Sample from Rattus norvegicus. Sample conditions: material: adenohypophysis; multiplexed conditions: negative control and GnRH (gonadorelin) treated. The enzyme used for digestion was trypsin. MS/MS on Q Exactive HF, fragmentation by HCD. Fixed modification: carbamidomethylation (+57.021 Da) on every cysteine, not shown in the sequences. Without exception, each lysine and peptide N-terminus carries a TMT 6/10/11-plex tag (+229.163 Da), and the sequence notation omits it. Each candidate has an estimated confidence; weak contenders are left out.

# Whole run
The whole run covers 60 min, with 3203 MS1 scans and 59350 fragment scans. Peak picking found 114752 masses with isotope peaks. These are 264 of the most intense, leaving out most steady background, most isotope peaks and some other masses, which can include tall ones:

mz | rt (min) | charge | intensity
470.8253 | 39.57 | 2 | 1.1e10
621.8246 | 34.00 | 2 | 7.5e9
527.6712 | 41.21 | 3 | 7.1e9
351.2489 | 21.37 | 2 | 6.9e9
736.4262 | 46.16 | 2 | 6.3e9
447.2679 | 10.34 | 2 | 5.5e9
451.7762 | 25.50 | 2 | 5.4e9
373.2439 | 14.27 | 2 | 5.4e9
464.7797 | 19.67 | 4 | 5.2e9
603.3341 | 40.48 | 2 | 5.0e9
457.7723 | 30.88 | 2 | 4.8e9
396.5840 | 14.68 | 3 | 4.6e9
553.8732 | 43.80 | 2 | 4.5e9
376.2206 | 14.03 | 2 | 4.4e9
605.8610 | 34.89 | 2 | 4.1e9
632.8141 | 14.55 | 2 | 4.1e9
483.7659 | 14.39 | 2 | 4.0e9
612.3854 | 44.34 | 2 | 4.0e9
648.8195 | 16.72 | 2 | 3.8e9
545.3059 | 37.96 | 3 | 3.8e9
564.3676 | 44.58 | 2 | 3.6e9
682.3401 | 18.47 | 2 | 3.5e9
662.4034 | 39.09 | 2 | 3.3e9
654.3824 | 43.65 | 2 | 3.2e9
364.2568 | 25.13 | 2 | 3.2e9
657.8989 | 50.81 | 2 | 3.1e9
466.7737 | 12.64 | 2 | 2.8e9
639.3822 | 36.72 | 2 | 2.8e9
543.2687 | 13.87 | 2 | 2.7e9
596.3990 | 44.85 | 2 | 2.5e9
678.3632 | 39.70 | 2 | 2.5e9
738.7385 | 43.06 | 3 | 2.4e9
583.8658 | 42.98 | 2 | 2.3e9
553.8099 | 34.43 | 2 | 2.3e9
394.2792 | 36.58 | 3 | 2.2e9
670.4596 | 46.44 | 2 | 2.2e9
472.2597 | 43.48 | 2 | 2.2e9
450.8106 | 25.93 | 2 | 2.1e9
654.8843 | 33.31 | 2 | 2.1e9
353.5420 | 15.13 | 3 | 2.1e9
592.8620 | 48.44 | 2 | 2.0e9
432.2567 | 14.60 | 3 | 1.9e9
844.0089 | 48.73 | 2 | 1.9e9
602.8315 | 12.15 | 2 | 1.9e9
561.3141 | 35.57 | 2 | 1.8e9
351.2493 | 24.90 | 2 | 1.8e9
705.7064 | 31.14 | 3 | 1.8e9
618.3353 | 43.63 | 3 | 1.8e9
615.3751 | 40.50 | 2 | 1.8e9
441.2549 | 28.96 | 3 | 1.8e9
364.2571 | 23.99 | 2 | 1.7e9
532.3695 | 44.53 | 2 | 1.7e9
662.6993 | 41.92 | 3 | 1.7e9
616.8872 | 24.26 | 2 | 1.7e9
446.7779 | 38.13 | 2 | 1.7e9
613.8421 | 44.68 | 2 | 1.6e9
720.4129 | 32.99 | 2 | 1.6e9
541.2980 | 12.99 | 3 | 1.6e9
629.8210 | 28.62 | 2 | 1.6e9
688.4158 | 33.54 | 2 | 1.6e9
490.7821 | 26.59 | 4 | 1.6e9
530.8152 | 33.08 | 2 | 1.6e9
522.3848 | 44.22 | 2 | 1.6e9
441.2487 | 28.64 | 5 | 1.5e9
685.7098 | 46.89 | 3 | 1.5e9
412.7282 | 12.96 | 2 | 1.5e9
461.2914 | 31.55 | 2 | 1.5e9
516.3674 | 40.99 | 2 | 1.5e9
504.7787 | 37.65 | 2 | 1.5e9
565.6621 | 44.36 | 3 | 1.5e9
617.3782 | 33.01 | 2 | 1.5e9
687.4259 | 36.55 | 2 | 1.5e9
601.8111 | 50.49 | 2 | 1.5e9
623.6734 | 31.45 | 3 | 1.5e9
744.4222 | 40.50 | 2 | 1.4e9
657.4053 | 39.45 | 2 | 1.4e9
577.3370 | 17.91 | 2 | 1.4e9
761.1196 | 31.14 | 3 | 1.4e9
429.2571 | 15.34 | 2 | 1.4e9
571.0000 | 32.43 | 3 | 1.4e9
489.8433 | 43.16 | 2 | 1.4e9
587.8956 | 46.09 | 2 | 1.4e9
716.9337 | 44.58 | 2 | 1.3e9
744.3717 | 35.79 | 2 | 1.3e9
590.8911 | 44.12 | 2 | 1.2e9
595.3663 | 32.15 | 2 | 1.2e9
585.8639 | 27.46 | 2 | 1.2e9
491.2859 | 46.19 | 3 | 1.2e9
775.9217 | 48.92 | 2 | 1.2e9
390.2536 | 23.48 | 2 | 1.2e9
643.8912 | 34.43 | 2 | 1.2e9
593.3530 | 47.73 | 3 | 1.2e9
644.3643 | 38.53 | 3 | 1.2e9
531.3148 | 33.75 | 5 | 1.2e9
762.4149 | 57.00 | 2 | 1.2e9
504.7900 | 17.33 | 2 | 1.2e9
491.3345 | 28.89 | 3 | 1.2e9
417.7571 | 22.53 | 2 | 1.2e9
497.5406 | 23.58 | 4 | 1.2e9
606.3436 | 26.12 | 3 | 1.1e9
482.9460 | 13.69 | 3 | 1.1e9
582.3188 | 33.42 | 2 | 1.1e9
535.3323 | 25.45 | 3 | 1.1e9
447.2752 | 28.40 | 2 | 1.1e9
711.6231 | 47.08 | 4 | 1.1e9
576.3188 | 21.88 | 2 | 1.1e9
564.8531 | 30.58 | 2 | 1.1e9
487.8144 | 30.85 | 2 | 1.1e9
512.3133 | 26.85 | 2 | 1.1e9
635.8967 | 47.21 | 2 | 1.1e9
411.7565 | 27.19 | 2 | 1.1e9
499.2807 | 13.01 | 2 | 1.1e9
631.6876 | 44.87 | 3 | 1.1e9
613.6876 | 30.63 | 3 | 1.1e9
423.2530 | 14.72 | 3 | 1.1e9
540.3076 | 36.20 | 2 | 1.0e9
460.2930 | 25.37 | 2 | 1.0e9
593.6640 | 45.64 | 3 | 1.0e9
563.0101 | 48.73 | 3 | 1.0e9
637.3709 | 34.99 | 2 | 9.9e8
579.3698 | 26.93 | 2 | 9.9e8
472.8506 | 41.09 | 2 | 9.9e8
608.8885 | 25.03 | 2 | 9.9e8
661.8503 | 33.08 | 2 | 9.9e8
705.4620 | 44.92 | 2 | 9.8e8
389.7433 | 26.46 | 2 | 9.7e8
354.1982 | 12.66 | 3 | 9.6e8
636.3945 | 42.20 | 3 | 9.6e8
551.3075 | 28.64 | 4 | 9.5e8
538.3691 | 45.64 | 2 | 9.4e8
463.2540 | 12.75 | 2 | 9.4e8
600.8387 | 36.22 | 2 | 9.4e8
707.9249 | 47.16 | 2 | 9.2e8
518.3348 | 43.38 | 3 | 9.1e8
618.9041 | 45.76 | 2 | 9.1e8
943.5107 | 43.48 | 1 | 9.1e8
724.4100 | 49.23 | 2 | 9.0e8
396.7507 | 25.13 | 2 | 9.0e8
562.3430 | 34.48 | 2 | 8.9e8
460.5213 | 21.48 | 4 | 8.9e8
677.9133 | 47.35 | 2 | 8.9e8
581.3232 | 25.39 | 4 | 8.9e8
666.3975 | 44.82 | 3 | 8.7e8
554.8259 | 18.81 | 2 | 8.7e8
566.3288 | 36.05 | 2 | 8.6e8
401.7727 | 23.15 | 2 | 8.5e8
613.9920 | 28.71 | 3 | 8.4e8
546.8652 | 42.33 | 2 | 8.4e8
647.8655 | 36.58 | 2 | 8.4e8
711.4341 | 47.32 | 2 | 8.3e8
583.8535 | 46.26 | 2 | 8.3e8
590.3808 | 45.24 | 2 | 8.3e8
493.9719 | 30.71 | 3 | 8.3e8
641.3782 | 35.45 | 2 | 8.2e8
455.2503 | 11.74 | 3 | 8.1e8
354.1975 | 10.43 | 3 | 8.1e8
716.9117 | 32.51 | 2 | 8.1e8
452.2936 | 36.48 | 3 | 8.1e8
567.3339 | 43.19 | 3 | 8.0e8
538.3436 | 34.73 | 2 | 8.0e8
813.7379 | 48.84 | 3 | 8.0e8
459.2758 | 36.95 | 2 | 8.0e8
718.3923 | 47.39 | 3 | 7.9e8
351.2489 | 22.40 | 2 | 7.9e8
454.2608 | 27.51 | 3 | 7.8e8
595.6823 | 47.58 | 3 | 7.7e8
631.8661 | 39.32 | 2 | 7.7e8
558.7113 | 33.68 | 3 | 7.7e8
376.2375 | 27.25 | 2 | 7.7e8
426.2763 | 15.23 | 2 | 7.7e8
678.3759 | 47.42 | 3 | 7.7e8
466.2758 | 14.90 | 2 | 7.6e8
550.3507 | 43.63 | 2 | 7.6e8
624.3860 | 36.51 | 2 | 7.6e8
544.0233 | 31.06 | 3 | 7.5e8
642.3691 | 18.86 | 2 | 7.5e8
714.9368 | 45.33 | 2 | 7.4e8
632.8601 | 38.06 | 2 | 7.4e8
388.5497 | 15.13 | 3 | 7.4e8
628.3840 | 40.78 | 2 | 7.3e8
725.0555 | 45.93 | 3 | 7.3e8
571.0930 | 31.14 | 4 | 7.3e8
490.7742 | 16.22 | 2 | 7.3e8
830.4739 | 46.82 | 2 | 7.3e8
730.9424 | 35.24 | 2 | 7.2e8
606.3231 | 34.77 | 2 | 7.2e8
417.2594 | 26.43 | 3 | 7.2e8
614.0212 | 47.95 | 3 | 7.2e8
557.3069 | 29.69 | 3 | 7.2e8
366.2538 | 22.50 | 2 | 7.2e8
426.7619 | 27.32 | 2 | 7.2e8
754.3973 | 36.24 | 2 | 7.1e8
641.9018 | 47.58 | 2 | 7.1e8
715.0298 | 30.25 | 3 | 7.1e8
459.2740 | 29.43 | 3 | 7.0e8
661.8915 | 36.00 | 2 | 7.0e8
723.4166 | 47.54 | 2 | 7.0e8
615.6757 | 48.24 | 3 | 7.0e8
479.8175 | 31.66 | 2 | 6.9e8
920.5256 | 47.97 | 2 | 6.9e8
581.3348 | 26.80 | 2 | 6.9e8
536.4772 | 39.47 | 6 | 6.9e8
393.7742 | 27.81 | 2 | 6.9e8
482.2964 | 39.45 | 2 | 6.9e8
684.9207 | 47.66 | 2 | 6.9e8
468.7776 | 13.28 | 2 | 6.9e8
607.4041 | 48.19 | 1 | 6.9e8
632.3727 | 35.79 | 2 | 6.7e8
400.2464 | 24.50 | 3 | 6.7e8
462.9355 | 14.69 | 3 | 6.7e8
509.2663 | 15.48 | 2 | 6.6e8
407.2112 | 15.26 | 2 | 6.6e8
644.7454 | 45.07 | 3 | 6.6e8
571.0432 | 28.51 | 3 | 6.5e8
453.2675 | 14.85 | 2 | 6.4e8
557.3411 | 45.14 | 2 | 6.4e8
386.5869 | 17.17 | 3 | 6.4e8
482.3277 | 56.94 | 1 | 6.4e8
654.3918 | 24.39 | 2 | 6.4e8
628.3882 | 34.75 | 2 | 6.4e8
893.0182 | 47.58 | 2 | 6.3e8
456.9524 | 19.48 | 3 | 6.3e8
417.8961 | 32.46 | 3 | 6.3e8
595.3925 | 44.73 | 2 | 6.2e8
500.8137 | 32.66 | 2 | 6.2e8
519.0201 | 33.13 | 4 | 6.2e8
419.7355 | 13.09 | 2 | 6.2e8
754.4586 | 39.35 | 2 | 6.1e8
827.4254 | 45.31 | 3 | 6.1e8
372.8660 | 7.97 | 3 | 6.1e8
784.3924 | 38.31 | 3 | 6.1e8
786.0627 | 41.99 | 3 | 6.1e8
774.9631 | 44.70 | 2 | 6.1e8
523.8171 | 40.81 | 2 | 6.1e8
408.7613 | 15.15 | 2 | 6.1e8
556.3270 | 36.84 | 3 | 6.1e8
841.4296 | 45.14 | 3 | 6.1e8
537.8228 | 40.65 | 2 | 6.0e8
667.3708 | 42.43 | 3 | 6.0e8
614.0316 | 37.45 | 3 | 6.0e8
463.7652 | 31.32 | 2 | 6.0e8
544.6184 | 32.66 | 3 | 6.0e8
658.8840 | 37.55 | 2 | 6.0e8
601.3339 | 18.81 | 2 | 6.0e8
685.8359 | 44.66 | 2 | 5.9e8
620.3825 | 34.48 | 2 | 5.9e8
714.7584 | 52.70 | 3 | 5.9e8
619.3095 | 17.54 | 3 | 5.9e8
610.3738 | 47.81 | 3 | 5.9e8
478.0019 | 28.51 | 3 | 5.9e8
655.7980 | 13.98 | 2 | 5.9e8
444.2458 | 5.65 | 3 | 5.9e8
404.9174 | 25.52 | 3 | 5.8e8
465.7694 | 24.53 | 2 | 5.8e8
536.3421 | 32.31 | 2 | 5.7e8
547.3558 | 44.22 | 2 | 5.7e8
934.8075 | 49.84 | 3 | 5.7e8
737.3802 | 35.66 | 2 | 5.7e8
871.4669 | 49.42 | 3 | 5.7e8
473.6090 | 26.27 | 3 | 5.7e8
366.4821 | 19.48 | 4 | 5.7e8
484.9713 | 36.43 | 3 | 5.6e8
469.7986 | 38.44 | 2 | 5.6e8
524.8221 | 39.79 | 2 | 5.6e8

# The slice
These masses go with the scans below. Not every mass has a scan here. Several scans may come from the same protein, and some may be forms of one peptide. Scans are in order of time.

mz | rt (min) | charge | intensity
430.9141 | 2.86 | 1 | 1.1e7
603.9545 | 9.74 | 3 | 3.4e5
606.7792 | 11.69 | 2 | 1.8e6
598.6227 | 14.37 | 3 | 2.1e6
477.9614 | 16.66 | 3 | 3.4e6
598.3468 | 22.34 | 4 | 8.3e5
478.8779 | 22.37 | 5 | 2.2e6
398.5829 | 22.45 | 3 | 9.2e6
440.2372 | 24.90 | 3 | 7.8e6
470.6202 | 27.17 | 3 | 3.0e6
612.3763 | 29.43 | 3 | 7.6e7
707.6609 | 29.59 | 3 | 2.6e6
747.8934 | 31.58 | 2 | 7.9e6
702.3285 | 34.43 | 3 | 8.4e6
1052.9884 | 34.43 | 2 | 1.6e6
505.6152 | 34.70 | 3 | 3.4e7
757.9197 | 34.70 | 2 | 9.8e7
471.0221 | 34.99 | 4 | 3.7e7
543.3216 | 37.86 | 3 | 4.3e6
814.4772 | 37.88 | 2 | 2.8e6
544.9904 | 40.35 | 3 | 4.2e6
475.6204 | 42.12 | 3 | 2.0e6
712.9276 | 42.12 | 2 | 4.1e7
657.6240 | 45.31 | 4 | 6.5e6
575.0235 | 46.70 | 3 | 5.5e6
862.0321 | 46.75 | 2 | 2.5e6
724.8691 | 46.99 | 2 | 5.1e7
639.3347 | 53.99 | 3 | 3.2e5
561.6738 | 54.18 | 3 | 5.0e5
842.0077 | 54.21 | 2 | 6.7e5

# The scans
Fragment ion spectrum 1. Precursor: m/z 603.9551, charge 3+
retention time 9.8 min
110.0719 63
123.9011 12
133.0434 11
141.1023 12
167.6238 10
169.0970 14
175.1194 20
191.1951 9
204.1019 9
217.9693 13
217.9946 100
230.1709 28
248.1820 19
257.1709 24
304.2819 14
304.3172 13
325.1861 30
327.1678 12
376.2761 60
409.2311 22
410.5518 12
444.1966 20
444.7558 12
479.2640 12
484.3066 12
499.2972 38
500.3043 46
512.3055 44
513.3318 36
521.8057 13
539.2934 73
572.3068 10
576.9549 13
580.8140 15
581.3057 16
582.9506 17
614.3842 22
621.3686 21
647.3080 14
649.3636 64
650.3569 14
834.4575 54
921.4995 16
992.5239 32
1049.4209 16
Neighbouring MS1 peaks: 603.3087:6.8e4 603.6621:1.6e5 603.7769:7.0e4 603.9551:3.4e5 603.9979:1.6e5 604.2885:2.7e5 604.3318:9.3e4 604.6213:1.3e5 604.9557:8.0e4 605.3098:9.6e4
Explained peaks: y1 at 376.2761 | y2 at 513.3318 | y2++ at 257.1709 | y3 at 614.3842 | b4 at 647.3080 | b8 at 1049.4209 | imm(H) at 110.0719 | imm(C(cam)) at 133.0434 | tag ion at 230.1709
Peptide: GACENCGAM(ox)THK
Confidence in the match: 0.90

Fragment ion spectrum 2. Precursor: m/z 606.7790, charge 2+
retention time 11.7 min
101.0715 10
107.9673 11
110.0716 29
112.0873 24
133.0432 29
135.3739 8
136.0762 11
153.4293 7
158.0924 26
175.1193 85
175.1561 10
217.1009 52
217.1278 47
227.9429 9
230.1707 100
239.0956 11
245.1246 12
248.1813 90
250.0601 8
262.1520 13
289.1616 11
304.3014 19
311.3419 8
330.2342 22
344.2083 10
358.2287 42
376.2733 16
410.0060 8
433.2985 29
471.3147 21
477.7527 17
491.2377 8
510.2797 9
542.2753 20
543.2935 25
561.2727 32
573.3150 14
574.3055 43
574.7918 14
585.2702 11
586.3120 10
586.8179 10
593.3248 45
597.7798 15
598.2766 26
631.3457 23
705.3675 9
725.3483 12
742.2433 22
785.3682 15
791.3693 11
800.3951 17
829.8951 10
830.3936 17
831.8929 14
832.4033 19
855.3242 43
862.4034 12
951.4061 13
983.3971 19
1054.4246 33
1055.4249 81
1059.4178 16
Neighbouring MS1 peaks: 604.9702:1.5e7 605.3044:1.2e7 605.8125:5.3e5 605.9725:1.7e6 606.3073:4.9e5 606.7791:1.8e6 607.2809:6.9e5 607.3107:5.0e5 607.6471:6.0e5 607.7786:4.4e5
Explained peaks: y1 at 175.1193 | y2 at 262.1520 | y5 at 742.2433 | y6 at 855.3242 | b1 at 358.2287 | b2 at 471.3147 | b3 at 631.3457 | b4 at 791.3693 | b5 at 951.4061 | y1-NH3 at 158.0924 | y2-NH3 at 245.1246 | a1 at 330.2342 | p-H2O++ at 597.7798 | imm(Q) at 101.0715 | imm(R-NH3) at 112.0873 | imm(C(cam)) at 133.0432 | tag ion at 230.1707
Peptide: QICCCSR
Confidence in the match: 0.99

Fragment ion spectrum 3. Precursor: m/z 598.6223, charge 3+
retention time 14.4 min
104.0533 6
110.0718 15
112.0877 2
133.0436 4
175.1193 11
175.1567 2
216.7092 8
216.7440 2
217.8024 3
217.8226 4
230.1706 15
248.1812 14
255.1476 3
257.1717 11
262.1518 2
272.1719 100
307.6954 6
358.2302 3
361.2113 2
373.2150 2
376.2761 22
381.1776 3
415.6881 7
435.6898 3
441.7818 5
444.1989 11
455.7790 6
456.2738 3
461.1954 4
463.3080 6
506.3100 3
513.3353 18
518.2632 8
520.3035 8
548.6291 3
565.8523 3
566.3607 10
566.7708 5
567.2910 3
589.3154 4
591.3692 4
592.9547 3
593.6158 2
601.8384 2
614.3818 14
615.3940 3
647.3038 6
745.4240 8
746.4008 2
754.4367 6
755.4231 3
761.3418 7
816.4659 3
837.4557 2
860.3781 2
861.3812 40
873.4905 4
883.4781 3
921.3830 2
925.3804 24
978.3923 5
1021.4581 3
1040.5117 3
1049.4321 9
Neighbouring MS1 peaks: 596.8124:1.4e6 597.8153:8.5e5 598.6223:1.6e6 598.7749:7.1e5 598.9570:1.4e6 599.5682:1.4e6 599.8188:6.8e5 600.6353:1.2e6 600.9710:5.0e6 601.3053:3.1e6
Against scan 1, the neutral mass is about 16.00 Da lighter. Recurring here: scan 1's b4, b8, y1, y2, y2++ and y3.
Explained peaks: y1 at 376.2761 | y2 at 513.3353 | y2++ at 257.1717 | y3 at 614.3818 | y3++ at 307.6954 | y4 at 745.4240 | y4++ at 373.2150 | y5 at 816.4659 | y6 at 873.4905 | b2 at 358.2302 | b3 at 518.2632 | b4 at 647.3038 | b5 at 761.3418 | b6 at 921.3830 | b7 at 978.3923 | b8 at 1049.4321 | p-NH3+++ at 592.9547 | imm(M) at 104.0533 | imm(H) at 110.0718 | imm(C(cam)) at 133.0436 | tag ion at 230.1706
Peptide: GACENCGAMTHK
Confidence in the match: 0.99

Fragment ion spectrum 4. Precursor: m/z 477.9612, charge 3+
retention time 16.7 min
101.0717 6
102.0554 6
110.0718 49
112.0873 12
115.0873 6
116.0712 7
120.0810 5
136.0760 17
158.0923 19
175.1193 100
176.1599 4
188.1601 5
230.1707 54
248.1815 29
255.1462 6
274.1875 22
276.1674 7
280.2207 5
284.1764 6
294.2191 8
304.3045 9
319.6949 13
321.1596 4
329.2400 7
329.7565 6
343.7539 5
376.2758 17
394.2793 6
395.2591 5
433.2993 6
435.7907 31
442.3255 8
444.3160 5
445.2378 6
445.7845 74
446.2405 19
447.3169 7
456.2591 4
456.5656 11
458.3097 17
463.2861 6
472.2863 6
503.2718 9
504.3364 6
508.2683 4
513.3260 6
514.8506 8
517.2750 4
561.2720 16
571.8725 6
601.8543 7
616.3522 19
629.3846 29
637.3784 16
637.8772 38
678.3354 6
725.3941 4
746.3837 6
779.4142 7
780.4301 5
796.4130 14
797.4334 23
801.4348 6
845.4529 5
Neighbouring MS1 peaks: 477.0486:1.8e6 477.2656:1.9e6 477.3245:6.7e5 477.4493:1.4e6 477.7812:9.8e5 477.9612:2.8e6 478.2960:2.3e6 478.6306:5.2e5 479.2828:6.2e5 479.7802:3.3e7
Explained peaks: y1 at 175.1193 | y4 at 517.2750 | y6 at 746.3837 | y7 at 845.4529 | b1++ at 294.2191 | b2++ at 343.7539 | b3++ at 394.2793 | b4++ at 458.3097 | b5++ at 514.8506 | b6++ at 571.8725 | b7++ at 629.3846 | y1-NH3 at 158.0923 | p-NH3+++ at 472.2863 | imm(Q) at 101.0717 | imm(R-NH3) at 112.0873 | tag ion at 230.1707
Peptide: KVTQINDR
Confidence in the match: 0.99

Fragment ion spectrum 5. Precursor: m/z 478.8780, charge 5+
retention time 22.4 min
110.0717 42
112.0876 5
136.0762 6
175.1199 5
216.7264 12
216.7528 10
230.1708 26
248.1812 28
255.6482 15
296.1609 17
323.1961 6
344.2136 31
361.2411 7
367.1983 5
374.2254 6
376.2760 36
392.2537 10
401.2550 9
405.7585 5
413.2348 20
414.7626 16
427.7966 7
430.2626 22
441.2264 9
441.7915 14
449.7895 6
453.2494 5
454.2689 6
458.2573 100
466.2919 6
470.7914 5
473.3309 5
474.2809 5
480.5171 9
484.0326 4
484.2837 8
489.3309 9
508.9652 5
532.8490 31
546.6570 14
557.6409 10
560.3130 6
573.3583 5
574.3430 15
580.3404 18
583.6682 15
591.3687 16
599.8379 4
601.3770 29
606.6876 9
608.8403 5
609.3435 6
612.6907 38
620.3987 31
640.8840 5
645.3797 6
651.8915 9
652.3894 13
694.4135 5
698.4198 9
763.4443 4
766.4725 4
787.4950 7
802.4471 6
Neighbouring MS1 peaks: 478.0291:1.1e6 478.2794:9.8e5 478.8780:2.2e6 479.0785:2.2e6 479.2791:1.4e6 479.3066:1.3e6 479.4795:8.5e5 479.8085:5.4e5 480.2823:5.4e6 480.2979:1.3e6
Explained peaks: y1 at 376.2760 | y3 at 620.3987 | y4++ at 489.3309 | y5++ at 532.8490 | y6++ at 601.3770 | y6+++ at 401.2550 | y8++ at 698.4198 | y9+++ at 508.9652 | y10+++ at 546.6570 | y11+++ at 580.3404 | y12+++ at 612.6907 | b1 at 344.2136 | b2 at 458.2573 | b2-NH3 at 441.2264 | a2 at 430.2626 | internal PPT at 296.1609 | imm(H) at 110.0717 | tag ion at 230.1708
Peptide: NNPPTLEGHHSKPFK
Confidence in the match: 0.99

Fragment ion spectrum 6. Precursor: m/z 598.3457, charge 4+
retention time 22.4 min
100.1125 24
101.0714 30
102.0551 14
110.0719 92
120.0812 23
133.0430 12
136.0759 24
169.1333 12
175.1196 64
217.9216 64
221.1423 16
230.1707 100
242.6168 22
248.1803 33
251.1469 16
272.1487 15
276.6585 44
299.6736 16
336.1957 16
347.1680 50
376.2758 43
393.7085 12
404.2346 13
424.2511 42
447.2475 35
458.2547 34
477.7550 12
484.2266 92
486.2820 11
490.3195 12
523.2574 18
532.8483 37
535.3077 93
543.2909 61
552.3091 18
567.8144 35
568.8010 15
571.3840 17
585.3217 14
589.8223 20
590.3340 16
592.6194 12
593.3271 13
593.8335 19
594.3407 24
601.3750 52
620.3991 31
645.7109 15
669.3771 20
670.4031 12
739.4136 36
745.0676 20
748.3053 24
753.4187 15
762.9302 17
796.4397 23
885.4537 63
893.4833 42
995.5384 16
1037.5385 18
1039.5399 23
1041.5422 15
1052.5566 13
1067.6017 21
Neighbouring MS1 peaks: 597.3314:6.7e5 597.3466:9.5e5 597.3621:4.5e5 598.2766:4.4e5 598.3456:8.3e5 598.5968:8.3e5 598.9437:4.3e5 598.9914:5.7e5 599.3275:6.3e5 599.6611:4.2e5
Same neutral mass as scan 5, in a different charge state and at about the same time. The peaks in common include that scan's b2, y1, y3, y5++ and y6++.
Explained peaks: y1 at 376.2758 | y3 at 620.3991 | y5++ at 532.8483 | y6++ at 601.3750 | y9++ at 762.9302 | b2 at 458.2547 | b5 at 753.4187 | b7 at 995.5384 | b8 at 1052.5566 | p-H2O++++ at 593.8335 | imm(E) at 102.0551 | imm(H) at 110.0719 | imm(F) at 120.0812 | tag ion at 230.1707
Peptide: NNPPTLEGHHSKPFK
Confidence in the match: 0.99

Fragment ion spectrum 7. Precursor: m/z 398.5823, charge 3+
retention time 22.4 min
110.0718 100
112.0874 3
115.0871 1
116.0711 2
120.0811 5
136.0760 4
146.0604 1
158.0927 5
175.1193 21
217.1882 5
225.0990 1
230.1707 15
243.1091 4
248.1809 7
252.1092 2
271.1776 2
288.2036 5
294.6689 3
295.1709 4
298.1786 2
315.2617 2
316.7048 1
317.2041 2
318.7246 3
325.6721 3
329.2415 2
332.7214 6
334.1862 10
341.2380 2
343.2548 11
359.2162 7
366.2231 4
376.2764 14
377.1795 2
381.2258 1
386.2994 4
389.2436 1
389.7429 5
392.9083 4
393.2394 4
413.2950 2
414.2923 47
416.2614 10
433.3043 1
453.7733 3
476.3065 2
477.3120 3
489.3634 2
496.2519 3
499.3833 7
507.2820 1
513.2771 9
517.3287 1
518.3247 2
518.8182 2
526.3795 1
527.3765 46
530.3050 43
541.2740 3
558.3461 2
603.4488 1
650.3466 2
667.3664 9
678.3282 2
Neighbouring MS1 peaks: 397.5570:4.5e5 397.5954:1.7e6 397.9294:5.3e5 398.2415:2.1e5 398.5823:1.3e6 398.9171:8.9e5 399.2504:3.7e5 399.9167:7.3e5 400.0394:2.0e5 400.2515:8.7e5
Explained peaks: y1 at 175.1193 | y2 at 288.2036 | y3 at 416.2614 | y4 at 530.3050 | y5 at 667.3664 | y5++ at 334.1862 | b1 at 343.2548 | b2 at 414.2923 | b3 at 527.3765 | b4++ at 332.7214 | b5++ at 389.7429 | b6++ at 453.7733 | y1-NH3 at 158.0927 | y2-NH3 at 271.1776 | y4-NH3 at 513.2771 | y5-NH3++ at 325.6721 | b5-NH3++ at 381.2258 | a1 at 315.2617 | a2 at 386.2994 | a3 at 499.3833 | p-NH3+++ at 392.9083 | internal NQ at 243.1091 | internal HN at 252.1092 | imm(H) at 110.0718 | imm(R-NH3) at 112.0874 | tag ion at 230.1707 | p-NH3+++ iso1 at 393.2394
Peptide: LALHNQIR
Confidence in the match: 0.99

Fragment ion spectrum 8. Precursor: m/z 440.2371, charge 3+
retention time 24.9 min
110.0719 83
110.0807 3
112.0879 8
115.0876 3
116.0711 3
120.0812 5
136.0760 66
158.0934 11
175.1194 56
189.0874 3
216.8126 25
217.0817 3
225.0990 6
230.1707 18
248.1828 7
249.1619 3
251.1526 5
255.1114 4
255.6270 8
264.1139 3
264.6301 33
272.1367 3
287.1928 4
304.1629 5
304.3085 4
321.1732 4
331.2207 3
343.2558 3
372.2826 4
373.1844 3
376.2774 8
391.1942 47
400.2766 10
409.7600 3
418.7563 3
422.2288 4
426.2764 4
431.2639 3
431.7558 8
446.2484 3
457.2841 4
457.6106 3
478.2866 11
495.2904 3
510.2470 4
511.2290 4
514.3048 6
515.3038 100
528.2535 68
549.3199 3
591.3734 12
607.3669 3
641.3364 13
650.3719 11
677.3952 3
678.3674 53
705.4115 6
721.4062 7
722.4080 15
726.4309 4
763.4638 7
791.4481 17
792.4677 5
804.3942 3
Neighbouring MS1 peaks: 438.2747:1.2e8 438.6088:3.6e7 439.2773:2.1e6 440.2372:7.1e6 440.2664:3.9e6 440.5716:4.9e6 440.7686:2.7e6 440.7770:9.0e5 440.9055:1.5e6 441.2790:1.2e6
Explained peaks: y1 at 175.1194 | y2 at 304.1629 | y3 at 391.1942 | y4 at 528.2535 | y4++ at 264.6301 | y5 at 641.3364 | y5++ at 321.1732 | y6 at 804.3942 | b1 at 287.1928 | b2 at 400.2766 | b3 at 515.3038 | b4 at 678.3674 | b5 at 791.4481 | y1-NH3 at 158.0934 | y3-H2O at 373.1844 | y4-H2O at 510.2470 | y4-NH3 at 511.2290 | y4-H2O++ at 255.6270 | a2 at 372.2826 | a4 at 650.3719 | internal SE-CO at 189.0874 | internal SE at 217.0817 | internal HS at 225.0990 | internal LH at 251.1526 | imm(H) at 110.0719 | imm(R-NH3) at 112.0879 | imm(Y) at 136.0760 | tag ion at 230.1707
Peptide: GLDYLHSER
Confidence in the match: 0.99

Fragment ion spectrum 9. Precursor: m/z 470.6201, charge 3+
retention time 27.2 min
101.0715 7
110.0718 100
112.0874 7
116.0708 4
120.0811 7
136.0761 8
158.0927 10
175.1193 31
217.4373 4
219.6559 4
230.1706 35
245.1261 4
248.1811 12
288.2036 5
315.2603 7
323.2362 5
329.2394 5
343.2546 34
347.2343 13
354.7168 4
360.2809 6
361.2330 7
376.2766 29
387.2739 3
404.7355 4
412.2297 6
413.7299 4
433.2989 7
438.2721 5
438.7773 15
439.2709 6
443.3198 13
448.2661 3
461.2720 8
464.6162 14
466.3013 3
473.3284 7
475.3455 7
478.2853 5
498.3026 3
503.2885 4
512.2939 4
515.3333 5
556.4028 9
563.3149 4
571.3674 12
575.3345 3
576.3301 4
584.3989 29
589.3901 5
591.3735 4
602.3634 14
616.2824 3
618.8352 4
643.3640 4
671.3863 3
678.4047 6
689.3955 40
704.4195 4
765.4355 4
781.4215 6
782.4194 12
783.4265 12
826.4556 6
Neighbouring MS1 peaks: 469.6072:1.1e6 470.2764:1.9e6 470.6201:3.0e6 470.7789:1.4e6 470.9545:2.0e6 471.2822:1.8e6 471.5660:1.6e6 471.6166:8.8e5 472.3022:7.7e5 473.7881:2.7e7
Explained peaks: y1 at 175.1193 | y2 at 288.2036 | y3 at 387.2739 | y4 at 515.3333 | y5 at 602.3634 | y6 at 689.3955 | y7 at 826.4556 | y7++ at 413.7299 | b1 at 343.2546 | b3 at 584.3989 | b4++ at 361.2330 | b6++ at 448.2661 | b7++ at 512.2939 | y1-NH3 at 158.0927 | y4-NH3 at 498.3026 | y6-H2O at 671.3863 | y8-H2O++ at 461.2720 | b7-H2O++ at 503.2885 | a1 at 315.2603 | a2 at 443.3198 | a3 at 556.4028 | p-H2O+++ at 464.6162 | imm(Q) at 101.0715 | imm(H) at 110.0718 | imm(R-NH3) at 112.0874 | tag ion at 230.1706
Peptide: IQLHSSQVLR
Confidence in the match: 0.99

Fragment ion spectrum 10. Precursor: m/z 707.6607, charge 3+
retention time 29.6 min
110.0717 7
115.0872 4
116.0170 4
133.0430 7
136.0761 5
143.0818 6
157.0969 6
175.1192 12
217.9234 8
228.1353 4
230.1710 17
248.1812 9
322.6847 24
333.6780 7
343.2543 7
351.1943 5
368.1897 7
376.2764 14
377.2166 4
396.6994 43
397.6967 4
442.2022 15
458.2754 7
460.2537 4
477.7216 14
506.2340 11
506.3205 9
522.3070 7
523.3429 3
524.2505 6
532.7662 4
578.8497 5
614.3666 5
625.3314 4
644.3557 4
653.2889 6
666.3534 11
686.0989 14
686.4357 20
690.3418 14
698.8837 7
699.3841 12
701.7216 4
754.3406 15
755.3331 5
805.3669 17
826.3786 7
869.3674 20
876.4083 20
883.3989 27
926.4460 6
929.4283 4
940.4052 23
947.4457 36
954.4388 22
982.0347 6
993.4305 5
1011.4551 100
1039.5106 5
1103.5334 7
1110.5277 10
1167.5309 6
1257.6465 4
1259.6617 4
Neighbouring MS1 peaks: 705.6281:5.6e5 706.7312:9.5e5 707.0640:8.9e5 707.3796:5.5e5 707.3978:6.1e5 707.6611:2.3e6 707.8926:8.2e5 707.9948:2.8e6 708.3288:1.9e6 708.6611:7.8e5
Explained peaks: y1 at 175.1192 | y3 at 377.2166 | y4 at 524.2505 | y5 at 653.2889 | y6 at 754.3406 | y7 at 869.3674 | y8 at 940.4052 | y11 at 1167.5309 | b1 at 343.2543 | b2 at 506.3205 | b3 at 666.3534 | b4 at 826.3786 | b5 at 883.3989 | b6 at 954.4388 | b7 at 1011.4551 | b8 at 1110.5277 | y4-CH4SO at 460.2537 | y6-CH4SO at 690.3418 | y7-CH4SO at 805.3669 | y8-CH4SO at 876.4083 | y9-CH4SO at 947.4457 | y11-CH4SO at 1103.5334 | a6 at 926.4460 | internal AA-CO at 115.0872 | internal AA at 143.0818 | internal GV at 157.0969 | internal AGV at 228.1353 | imm(C(cam)) at 133.0430 | imm(Y) at 136.0761 | tag ion at 230.1710
Peptide: IYCCGAGVAADTEM(ox)TTR
Confidence in the match: 0.99

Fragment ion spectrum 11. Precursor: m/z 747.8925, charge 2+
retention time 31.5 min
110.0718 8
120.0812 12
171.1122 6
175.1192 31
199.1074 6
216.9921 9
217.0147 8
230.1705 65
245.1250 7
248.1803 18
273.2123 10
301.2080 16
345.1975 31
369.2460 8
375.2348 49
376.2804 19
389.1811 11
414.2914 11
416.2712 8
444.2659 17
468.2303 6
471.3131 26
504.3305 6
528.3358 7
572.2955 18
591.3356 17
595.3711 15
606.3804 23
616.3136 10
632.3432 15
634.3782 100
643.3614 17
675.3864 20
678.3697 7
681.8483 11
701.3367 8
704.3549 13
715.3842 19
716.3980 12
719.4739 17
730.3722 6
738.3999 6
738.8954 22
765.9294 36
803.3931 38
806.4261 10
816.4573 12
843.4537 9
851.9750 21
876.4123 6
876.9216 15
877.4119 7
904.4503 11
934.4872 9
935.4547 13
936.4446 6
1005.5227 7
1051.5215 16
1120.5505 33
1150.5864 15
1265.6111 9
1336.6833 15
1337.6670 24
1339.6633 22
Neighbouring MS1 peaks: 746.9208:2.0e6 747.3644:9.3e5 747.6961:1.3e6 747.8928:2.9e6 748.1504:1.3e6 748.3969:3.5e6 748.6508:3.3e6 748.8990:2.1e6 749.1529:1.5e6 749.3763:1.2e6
Explained peaks: y1 at 175.1192 | y3 at 375.2348 | y8 at 904.4503 | y9 at 1051.5215 | y10 at 1150.5864 | b1 at 345.1975 | b2 at 444.2659 | b3 at 591.3356 | b4 at 678.3697 | b5 at 806.4261 | b6 at 934.4872 | b7 at 1005.5227 | b8 at 1120.5505 | y2-NH3 at 245.1250 | a2 at 416.2712 | imm(F) at 120.0812 | tag ion at 230.1705
Peptide: DVFSQQADLSR
Confidence in the match: 0.99

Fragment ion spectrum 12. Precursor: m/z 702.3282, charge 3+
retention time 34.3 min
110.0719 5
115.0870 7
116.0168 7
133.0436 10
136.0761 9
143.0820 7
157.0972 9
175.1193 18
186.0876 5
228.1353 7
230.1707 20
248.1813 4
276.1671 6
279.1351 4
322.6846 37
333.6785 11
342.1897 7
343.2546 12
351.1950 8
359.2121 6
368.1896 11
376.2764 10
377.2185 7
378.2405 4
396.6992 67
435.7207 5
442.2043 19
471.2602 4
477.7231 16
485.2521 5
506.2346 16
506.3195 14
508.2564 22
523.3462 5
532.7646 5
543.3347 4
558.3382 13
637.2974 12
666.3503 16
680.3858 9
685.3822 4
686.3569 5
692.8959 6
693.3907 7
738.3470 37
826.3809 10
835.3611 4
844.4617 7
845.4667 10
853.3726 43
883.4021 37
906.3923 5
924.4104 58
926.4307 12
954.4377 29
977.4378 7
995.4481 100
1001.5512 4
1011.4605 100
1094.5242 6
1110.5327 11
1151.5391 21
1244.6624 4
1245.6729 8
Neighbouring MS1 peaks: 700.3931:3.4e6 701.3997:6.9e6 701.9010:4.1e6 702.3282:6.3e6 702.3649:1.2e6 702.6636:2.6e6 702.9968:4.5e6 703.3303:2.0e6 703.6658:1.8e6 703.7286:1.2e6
Against scan 10, this peptide measures about 16.00 Da lighter. The peaks in common include that scan's b3, b4, b5, b6, b7, b8, y1 and y3. Shifted by that mass: that scan's y4 to 508.2564, y5 to 637.2974, y6 to 738.3470, y7 to 853.3726, y8 to 924.4104.
Explained peaks: y1 at 175.1193 | y2 at 276.1671 | y3 at 377.2185 | y4 at 508.2564 | y5 at 637.2974 | y6 at 738.3470 | y7 at 853.3726 | y8 at 924.4104 | y9 at 995.4481 | y10 at 1094.5242 | y11 at 1151.5391 | b1 at 343.2546 | b2 at 506.3195 | b3 at 666.3503 | b4 at 826.3809 | b5 at 883.4021 | b6 at 954.4377 | b7 at 1011.4605 | b8 at 1110.5327 | y7-H2O at 835.3611 | y8-H2O at 906.3923 | y9-H2O at 977.4378 | internal AA-CO at 115.0870 | internal AA at 143.0820 | internal GV at 157.0972 | internal GAG at 186.0876 | internal AGV at 228.1353 | imm(C(cam)) at 133.0436 | imm(Y) at 136.0761 | tag ion at 230.1707
Peptide: IYCCGAGVAADTEMTTR
Confidence in the match: 0.99

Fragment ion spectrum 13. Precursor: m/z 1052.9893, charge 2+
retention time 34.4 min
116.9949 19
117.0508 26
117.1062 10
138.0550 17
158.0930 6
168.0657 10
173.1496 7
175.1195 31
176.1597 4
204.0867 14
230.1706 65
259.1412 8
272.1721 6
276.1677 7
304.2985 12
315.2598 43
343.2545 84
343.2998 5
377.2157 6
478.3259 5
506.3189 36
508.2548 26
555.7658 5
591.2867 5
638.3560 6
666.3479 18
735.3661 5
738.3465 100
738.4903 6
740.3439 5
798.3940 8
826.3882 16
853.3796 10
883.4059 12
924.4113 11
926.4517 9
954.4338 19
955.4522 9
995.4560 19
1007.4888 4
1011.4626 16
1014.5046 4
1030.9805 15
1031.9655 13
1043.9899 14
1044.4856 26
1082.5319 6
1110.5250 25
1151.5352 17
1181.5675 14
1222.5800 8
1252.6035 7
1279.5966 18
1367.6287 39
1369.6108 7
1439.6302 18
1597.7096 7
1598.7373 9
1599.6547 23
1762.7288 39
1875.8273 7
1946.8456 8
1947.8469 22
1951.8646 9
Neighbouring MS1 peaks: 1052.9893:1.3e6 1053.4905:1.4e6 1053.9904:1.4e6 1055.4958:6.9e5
The same neutral mass as scan 12, in a different charge state and at about the same time. The peaks in common include that scan's y2, y3, y4, y6, y7, y8, y9 and y11.
Explained peaks: y1 at 175.1195 | y2 at 276.1677 | y3 at 377.2157 | y4 at 508.2548 | y6 at 738.3465 | y7 at 853.3796 | y8 at 924.4113 | y9 at 995.4560 | y11 at 1151.5352 | y12 at 1222.5800 | y13 at 1279.5966 | y14 at 1439.6302 | y15 at 1599.6547 | y16 at 1762.7288 | b1 at 343.2545 | b2 at 506.3189 | b3 at 666.3479 | b4 at 826.3882 | b5 at 883.4059 | b6 at 954.4338 | b7 at 1011.4626 | b8 at 1110.5250 | b9 at 1181.5675 | b10 at 1252.6035 | b11 at 1367.6287 | b13 at 1597.7096 | y1-NH3 at 158.0930 | y2-NH3 at 259.1412 | a1 at 315.2598 | a2 at 478.3259 | a3 at 638.3560 | a8 at 1082.5319 | p-H2O++ at 1043.9899 | p-NH3++ at 1044.4856 | tag ion at 230.1706
Peptide: IYCCGAGVAADTEMTTR
Confidence in the match: 0.99

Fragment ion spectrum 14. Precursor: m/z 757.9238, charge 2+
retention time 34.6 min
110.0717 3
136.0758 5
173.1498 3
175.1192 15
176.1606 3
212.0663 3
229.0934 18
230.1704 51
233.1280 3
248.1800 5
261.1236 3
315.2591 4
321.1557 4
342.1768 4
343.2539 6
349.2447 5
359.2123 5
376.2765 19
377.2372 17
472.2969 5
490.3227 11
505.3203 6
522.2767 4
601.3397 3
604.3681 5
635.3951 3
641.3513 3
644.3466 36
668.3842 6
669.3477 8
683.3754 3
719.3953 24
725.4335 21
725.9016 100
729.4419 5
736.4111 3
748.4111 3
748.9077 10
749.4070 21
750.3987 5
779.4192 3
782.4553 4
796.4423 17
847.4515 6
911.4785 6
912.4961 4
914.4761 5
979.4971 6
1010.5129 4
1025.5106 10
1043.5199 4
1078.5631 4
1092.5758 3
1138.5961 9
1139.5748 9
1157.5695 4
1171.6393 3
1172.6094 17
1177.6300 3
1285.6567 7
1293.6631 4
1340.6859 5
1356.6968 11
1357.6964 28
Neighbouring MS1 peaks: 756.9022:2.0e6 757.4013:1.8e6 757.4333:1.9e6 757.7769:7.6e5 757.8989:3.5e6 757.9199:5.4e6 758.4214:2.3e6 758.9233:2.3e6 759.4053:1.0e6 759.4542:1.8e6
Explained peaks: y1 at 376.2765 | y2 at 505.3203 | y3 at 668.3842 | y4 at 796.4423 | y5 at 911.4785 | y6 at 1025.5106 | y7 at 1138.5961 | b1 at 377.2372 | b2 at 490.3227 | b3 at 604.3681 | b4 at 719.3953 | b5 at 847.4515 | b6 at 1010.5129 | y4-NH3 at 779.4192 | a1 at 349.2447 | p-H2O++ at 748.9077 | p-NH3++ at 749.4070 | imm(Y) at 136.0758 | tag ion at 230.1704
Peptide: FINDQYEK
Confidence in the match: 0.90

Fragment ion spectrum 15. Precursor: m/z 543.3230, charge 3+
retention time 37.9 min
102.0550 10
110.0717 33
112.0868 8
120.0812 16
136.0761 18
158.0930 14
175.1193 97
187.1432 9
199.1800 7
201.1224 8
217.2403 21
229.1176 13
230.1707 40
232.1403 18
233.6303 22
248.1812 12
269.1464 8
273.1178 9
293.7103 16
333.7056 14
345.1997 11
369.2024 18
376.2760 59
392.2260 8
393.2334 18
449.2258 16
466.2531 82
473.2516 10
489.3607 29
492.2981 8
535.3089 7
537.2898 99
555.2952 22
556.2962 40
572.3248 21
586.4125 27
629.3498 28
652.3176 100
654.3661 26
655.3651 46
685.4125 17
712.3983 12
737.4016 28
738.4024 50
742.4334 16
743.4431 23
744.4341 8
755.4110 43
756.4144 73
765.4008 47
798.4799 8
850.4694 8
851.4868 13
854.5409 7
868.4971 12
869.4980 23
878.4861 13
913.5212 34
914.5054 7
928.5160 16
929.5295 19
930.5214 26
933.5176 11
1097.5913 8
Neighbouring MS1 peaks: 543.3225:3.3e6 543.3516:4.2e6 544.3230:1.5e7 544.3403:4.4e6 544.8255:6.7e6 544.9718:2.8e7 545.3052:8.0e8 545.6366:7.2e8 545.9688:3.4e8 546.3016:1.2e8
Explained peaks: y1 at 376.2760 | y2 at 489.3607 | y3 at 586.4125 | y3++ at 293.7103 | b2 at 473.2516 | b3 at 572.3248 | b4 at 629.3498 | b5 at 742.4334 | y6-NH3 at 869.4980 | b3-NH3 at 555.2952 | imm(E) at 102.0550 | tag ion at 230.1707
Peptide: NEVGLADNPLK
Confidence in the match: 0.98

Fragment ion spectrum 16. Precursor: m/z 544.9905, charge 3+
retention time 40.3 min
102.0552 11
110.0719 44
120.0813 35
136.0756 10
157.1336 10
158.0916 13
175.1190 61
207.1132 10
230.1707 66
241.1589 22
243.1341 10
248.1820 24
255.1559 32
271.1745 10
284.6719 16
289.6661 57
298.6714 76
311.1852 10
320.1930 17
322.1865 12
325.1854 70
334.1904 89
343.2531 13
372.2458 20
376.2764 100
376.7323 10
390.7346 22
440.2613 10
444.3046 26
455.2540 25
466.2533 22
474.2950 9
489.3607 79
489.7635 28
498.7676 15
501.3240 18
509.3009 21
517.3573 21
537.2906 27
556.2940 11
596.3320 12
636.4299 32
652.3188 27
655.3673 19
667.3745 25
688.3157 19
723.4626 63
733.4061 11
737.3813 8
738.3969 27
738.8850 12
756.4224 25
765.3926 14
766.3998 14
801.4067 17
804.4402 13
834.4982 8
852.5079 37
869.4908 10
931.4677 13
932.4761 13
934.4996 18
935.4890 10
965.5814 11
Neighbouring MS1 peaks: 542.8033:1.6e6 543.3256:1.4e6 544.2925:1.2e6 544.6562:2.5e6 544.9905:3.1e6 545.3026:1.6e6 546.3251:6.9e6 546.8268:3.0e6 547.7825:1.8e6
Explained peaks: y1 at 376.2764 | y2 at 489.3607 | y3 at 636.4299 | y4 at 723.4626 | y5 at 852.5079 | y6 at 965.5814 | b2 at 372.2458 | b3 at 509.3009 | b3++ at 255.1559 | b4 at 596.3320 | b4++ at 298.6714 | b5 at 667.3745 | b5++ at 334.1904 | b6++ at 390.7346 | b7++ at 455.2540 | b8++ at 498.7676 | y5-H2O at 834.4982 | y6-H2O++ at 474.2950 | b4-H2O++ at 289.6661 | b5-H2O++ at 325.1854 | b8-H2O++ at 489.7635 | internal LE at 243.1341 | imm(E) at 102.0552 | imm(H) at 110.0719 | imm(F) at 120.0813 | tag ion at 230.1707
Peptide: AAHSALESFLK at M+1
Confidence in the match: 0.99

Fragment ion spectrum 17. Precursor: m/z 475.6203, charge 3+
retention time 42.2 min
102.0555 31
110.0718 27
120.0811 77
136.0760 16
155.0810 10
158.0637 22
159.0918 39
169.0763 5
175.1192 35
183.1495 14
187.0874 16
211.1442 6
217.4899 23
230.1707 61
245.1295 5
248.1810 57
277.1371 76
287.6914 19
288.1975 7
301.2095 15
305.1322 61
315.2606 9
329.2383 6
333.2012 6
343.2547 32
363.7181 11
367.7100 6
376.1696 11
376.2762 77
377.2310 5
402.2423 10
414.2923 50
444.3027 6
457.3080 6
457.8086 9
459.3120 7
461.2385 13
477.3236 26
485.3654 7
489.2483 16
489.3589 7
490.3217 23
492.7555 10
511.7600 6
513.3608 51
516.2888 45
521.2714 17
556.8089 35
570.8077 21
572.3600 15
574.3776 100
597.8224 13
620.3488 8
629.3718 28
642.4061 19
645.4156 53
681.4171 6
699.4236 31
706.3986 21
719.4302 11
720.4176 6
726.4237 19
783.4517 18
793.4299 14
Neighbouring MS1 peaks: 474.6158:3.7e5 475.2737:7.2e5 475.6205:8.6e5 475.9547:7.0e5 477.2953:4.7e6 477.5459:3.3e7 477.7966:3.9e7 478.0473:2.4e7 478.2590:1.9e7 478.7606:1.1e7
Explained peaks: y1 at 175.1192 | y2 at 288.1975 | y3 at 402.2423 | y4 at 516.2888 | y5 at 629.3718 | y6 at 726.4237 | y6++ at 363.7181 | y7 at 783.4517 | b1 at 301.2095 | b2 at 414.2923 | b3 at 513.3608 | b4 at 642.4061 | b5 at 699.4236 | b5-H2O at 681.4171 | a3 at 485.3654 | imm(E) at 102.0555 | tag ion at 230.1707
Peptide: ALVEGPLNNLR
Confidence in the match: 0.99

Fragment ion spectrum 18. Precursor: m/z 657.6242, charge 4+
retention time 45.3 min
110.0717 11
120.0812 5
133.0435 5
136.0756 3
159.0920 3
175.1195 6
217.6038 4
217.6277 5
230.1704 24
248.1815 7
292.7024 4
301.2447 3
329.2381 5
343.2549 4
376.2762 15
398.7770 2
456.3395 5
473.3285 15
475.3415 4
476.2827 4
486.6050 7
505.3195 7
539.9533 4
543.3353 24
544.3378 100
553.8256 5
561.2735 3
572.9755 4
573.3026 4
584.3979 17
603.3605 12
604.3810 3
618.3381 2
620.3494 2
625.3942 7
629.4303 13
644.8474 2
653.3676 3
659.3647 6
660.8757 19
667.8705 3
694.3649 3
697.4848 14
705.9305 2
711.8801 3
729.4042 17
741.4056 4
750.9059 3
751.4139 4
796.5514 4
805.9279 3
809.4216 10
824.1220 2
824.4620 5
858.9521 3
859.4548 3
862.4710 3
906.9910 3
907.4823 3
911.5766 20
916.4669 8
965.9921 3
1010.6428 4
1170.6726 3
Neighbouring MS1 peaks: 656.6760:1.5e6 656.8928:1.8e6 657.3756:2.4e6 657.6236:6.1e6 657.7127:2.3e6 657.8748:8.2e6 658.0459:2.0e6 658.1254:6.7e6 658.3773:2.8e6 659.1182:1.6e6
Explained peaks: y1 at 376.2762 | y2 at 505.3195 | y3 at 620.3494 | y5++ at 553.8256 | y6++ at 603.3605 | y7++ at 660.8757 | y8++ at 729.4042 | y8+++ at 486.6050 | y9++ at 809.4216 | y9+++ at 539.9533 | y10++ at 858.9521 | y10+++ at 572.9755 | y11++ at 916.4669 | y12++ at 965.9921 | b1 at 343.2549 | b2 at 456.3395 | b3 at 584.3979 | b4 at 697.4848 | b5 at 796.5514 | b6 at 911.5766 | b7 at 1010.6428 | b8 at 1170.6726 | b10++ at 711.8801 | b15+++ at 751.4139 | p-NH3++++ at 653.3676 | imm(H) at 110.0717 | imm(C(cam)) at 133.0435 | tag ion at 230.1704 | y10++ iso1 at 859.4548
Peptide: ILQIVDVCHDVEKDEK
Confidence in the match: 0.99

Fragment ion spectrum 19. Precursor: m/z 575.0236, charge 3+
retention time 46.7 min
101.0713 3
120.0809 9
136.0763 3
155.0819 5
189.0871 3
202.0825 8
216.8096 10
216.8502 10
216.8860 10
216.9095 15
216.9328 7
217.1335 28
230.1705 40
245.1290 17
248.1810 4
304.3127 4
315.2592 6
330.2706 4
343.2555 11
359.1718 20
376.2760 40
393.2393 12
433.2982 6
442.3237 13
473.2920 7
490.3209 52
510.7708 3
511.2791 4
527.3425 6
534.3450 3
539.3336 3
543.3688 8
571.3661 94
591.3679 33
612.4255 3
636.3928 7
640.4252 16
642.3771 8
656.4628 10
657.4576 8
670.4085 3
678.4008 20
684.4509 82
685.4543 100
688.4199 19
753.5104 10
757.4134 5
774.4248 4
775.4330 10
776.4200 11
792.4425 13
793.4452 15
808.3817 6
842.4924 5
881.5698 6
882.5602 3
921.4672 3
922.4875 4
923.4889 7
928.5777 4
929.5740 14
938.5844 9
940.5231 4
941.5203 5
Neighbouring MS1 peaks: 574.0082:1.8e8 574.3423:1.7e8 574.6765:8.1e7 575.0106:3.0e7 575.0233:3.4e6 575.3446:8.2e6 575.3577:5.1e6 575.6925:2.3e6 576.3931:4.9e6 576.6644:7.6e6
Explained peaks: y1 at 376.2760 | y2 at 433.2982 | y3 at 534.3450 | y4 at 591.3679 | y5 at 688.4199 | y6++ at 393.2393 | y7 at 842.4924 | y11++ at 642.3771 | b3 at 527.3425 | b4 at 640.4252 | b5 at 753.5104 | b6 at 881.5698 | b7 at 938.5844 | y5-H2O at 670.4085 | a4 at 612.4255 | imm(Q) at 101.0713 | tag ion at 230.1705
Peptide: PLSLIQGPPGTGK
Confidence in the match: 0.99

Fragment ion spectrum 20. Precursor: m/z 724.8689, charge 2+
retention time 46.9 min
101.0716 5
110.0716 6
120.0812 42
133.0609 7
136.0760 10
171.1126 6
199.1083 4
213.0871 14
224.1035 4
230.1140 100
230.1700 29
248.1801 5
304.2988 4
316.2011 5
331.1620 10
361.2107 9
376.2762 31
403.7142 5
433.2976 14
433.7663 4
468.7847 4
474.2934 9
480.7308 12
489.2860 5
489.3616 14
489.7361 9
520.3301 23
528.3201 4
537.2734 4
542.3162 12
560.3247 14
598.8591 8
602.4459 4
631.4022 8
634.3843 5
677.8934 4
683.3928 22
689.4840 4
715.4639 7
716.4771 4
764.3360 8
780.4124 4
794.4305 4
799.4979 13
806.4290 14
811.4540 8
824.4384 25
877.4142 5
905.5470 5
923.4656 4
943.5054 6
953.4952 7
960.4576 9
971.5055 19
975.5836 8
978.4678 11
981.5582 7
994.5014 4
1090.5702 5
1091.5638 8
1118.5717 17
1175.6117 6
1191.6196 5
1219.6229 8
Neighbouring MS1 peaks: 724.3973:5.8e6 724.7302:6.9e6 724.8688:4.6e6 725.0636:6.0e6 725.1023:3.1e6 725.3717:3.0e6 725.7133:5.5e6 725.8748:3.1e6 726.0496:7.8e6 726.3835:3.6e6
Explained peaks: y1 at 133.0609 | y2 at 230.1140 | y3 at 331.1620 | b3 at 489.2860 | b4 at 560.3247 | b6 at 824.4384 | b7 at 971.5055 | b8 at 1118.5717 | b9 at 1219.6229 | y2-NH3 at 213.0871 | b4-H2O at 542.3162 | b6-H2O at 806.4290 | b7-H2O at 953.4952 | a7 at 943.5054 | a9 at 1191.6196 | internal TP-CO at 171.1126 | internal TP at 199.1083 | imm(F) at 120.0812 | imm(Y) at 136.0760 | tag ion at 230.1700
Peptide: TGTAYTFFTPN
Confidence in the match: 0.99

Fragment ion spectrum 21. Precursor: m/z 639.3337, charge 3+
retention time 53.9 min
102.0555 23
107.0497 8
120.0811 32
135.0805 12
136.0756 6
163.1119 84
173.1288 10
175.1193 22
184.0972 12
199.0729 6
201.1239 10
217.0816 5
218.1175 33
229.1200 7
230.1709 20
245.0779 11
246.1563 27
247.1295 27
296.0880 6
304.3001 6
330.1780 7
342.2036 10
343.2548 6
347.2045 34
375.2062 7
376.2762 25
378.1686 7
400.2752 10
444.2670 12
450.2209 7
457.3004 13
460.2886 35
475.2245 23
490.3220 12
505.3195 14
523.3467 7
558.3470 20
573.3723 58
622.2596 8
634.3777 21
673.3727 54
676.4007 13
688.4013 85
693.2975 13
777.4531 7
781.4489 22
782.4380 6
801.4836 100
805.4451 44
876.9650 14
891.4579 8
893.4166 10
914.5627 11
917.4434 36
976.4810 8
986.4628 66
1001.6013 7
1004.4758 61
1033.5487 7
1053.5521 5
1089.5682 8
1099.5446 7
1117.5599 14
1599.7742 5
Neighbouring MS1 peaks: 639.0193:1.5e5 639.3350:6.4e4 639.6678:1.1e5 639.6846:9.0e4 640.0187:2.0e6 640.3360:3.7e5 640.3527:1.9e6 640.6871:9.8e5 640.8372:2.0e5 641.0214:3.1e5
Explained peaks: y1 at 175.1193 | y2 at 246.1563 | y5 at 622.2596 | y6 at 693.2975 | y8 at 893.4166 | y14 at 1599.7742 | b4 at 634.3777 | b5 at 781.4489 | imm(E) at 102.0555 | imm(F) at 120.0811 | tag ion at 230.1709
Peptide: SVAFFLESIATCDAR
Confidence in the match: 0.90

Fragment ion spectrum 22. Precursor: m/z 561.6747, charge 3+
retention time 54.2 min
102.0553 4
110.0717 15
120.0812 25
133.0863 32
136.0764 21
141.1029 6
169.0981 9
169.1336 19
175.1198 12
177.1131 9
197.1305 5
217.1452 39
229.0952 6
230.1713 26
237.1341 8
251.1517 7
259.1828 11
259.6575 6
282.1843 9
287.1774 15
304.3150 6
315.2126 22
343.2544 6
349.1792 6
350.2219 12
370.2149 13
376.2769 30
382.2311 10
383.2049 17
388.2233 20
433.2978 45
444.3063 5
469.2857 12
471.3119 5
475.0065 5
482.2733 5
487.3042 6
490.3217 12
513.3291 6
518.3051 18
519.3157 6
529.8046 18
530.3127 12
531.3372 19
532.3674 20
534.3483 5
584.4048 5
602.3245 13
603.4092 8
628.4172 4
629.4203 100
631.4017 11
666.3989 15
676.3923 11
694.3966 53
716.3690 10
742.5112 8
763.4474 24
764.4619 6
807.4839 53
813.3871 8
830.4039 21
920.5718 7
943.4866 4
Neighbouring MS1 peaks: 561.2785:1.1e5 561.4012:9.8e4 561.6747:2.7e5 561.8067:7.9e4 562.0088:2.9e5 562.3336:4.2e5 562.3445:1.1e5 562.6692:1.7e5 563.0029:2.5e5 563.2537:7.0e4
Explained peaks: y3 at 383.2049 | y4 at 482.2733 | y6 at 666.3989 | y7 at 763.4474 | y7++ at 382.2311 | b2 at 444.3063 | b3 at 531.3372 | b4 at 694.3966 | b5 at 807.4839 | b6 at 920.5718 | b3-H2O at 513.3291 | b4-H2O at 676.3923 | internal LPA at 282.1843 | internal IVH at 350.2219 | imm(H) at 110.0717 | imm(Y) at 136.0764 | tag ion at 230.1713
Peptide: TLSYLLPAIVHIN
Confidence in the match: 0.99

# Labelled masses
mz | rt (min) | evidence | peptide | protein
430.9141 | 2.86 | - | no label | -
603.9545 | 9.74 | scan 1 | GACENCGAM(ox)THK | Slu7
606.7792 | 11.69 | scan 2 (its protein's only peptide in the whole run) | QICCCSR | Ltbp4 (rests on one peptide)
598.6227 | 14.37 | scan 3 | GACENCGAMTHK | Slu7
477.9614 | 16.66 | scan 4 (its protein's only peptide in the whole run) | KVTQINDR | Wipf3 (rests on one peptide)
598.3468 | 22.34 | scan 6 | NNPPTLEGHHSKPFK | Stk25
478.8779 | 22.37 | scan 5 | NNPPTLEGHHSKPFK | Stk25
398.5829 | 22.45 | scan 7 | LALHNQIR | Upf1
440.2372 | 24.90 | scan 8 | GLDYLHSER | Stk25
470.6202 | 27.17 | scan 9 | IQLHSSQVLR | Ctnnd2
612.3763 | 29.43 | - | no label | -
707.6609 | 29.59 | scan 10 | IYCCGAGVAADTEM(ox)TTR | Psmb10
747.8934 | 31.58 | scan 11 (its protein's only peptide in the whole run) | DVFSQQADLSR | Serpina3m (rests on one peptide)
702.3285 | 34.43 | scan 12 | IYCCGAGVAADTEMTTR | Psmb10
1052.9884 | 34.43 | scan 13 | IYCCGAGVAADTEMTTR | Psmb10
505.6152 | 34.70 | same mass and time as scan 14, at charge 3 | FINDQYEK | Septin9
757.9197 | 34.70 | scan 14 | FINDQYEK | Septin9
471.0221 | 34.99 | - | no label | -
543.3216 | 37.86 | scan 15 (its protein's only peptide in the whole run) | NEVGLADNPLK | Dnajc17 (rests on one peptide)
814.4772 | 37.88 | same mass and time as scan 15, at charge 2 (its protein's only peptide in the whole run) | NEVGLADNPLK | Dnajc17 (rests on one peptide)
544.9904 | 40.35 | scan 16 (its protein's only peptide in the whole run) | AAHSALESFLK at M+1 | Prkdc (rests on one peptide)
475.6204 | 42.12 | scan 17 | ALVEGPLNNLR | Upf1
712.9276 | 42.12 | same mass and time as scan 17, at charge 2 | ALVEGPLNNLR | Upf1
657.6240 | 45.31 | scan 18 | ILQIVDVCHDVEKDEK | Ddx5
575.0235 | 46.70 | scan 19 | PLSLIQGPPGTGK | Upf1
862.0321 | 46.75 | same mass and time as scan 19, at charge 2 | PLSLIQGPPGTGK | Upf1
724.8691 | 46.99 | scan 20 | TGTAYTFFTPN | Ddx5
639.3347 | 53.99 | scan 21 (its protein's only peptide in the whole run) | SVAFFLESIATCDAR | Prkdc (rests on one peptide)
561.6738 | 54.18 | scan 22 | TLSYLLPAIVHIN | Ddx5
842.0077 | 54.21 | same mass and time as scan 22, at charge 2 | TLSYLLPAIVHIN | Ddx5

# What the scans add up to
- Scans 5, 6 and 8: 2 peptides of non-specific serine/threonine protein kinase (Stk25, A0A8I5ZQ80). These scans cover residues 139-147 and 242-256 of its 438 residues.
- Scans 7, 17 and 19: 3 peptides of Regulator of nonsense transcripts 1 (Upf1, A0A0U1RS25). These scans cover residues 492-504, 565-572 and 903-913 of its 1124 residues.
- Scans 16 and 21: 2 peptides of DNA-dependent protein kinase catalytic subunit (Prkdc, D3ZTN0). These scans cover residues 311-321 and 1292-1306 of its 4126 residues.
- Scans 18, 20 and 22: 3 peptides of Probable ATP-dependent RNA helicase DDX5 (Ddx5, A0A8I6G4Y3). These scans cover residues 147-159, 315-330 and 440-450 of its 617 residues.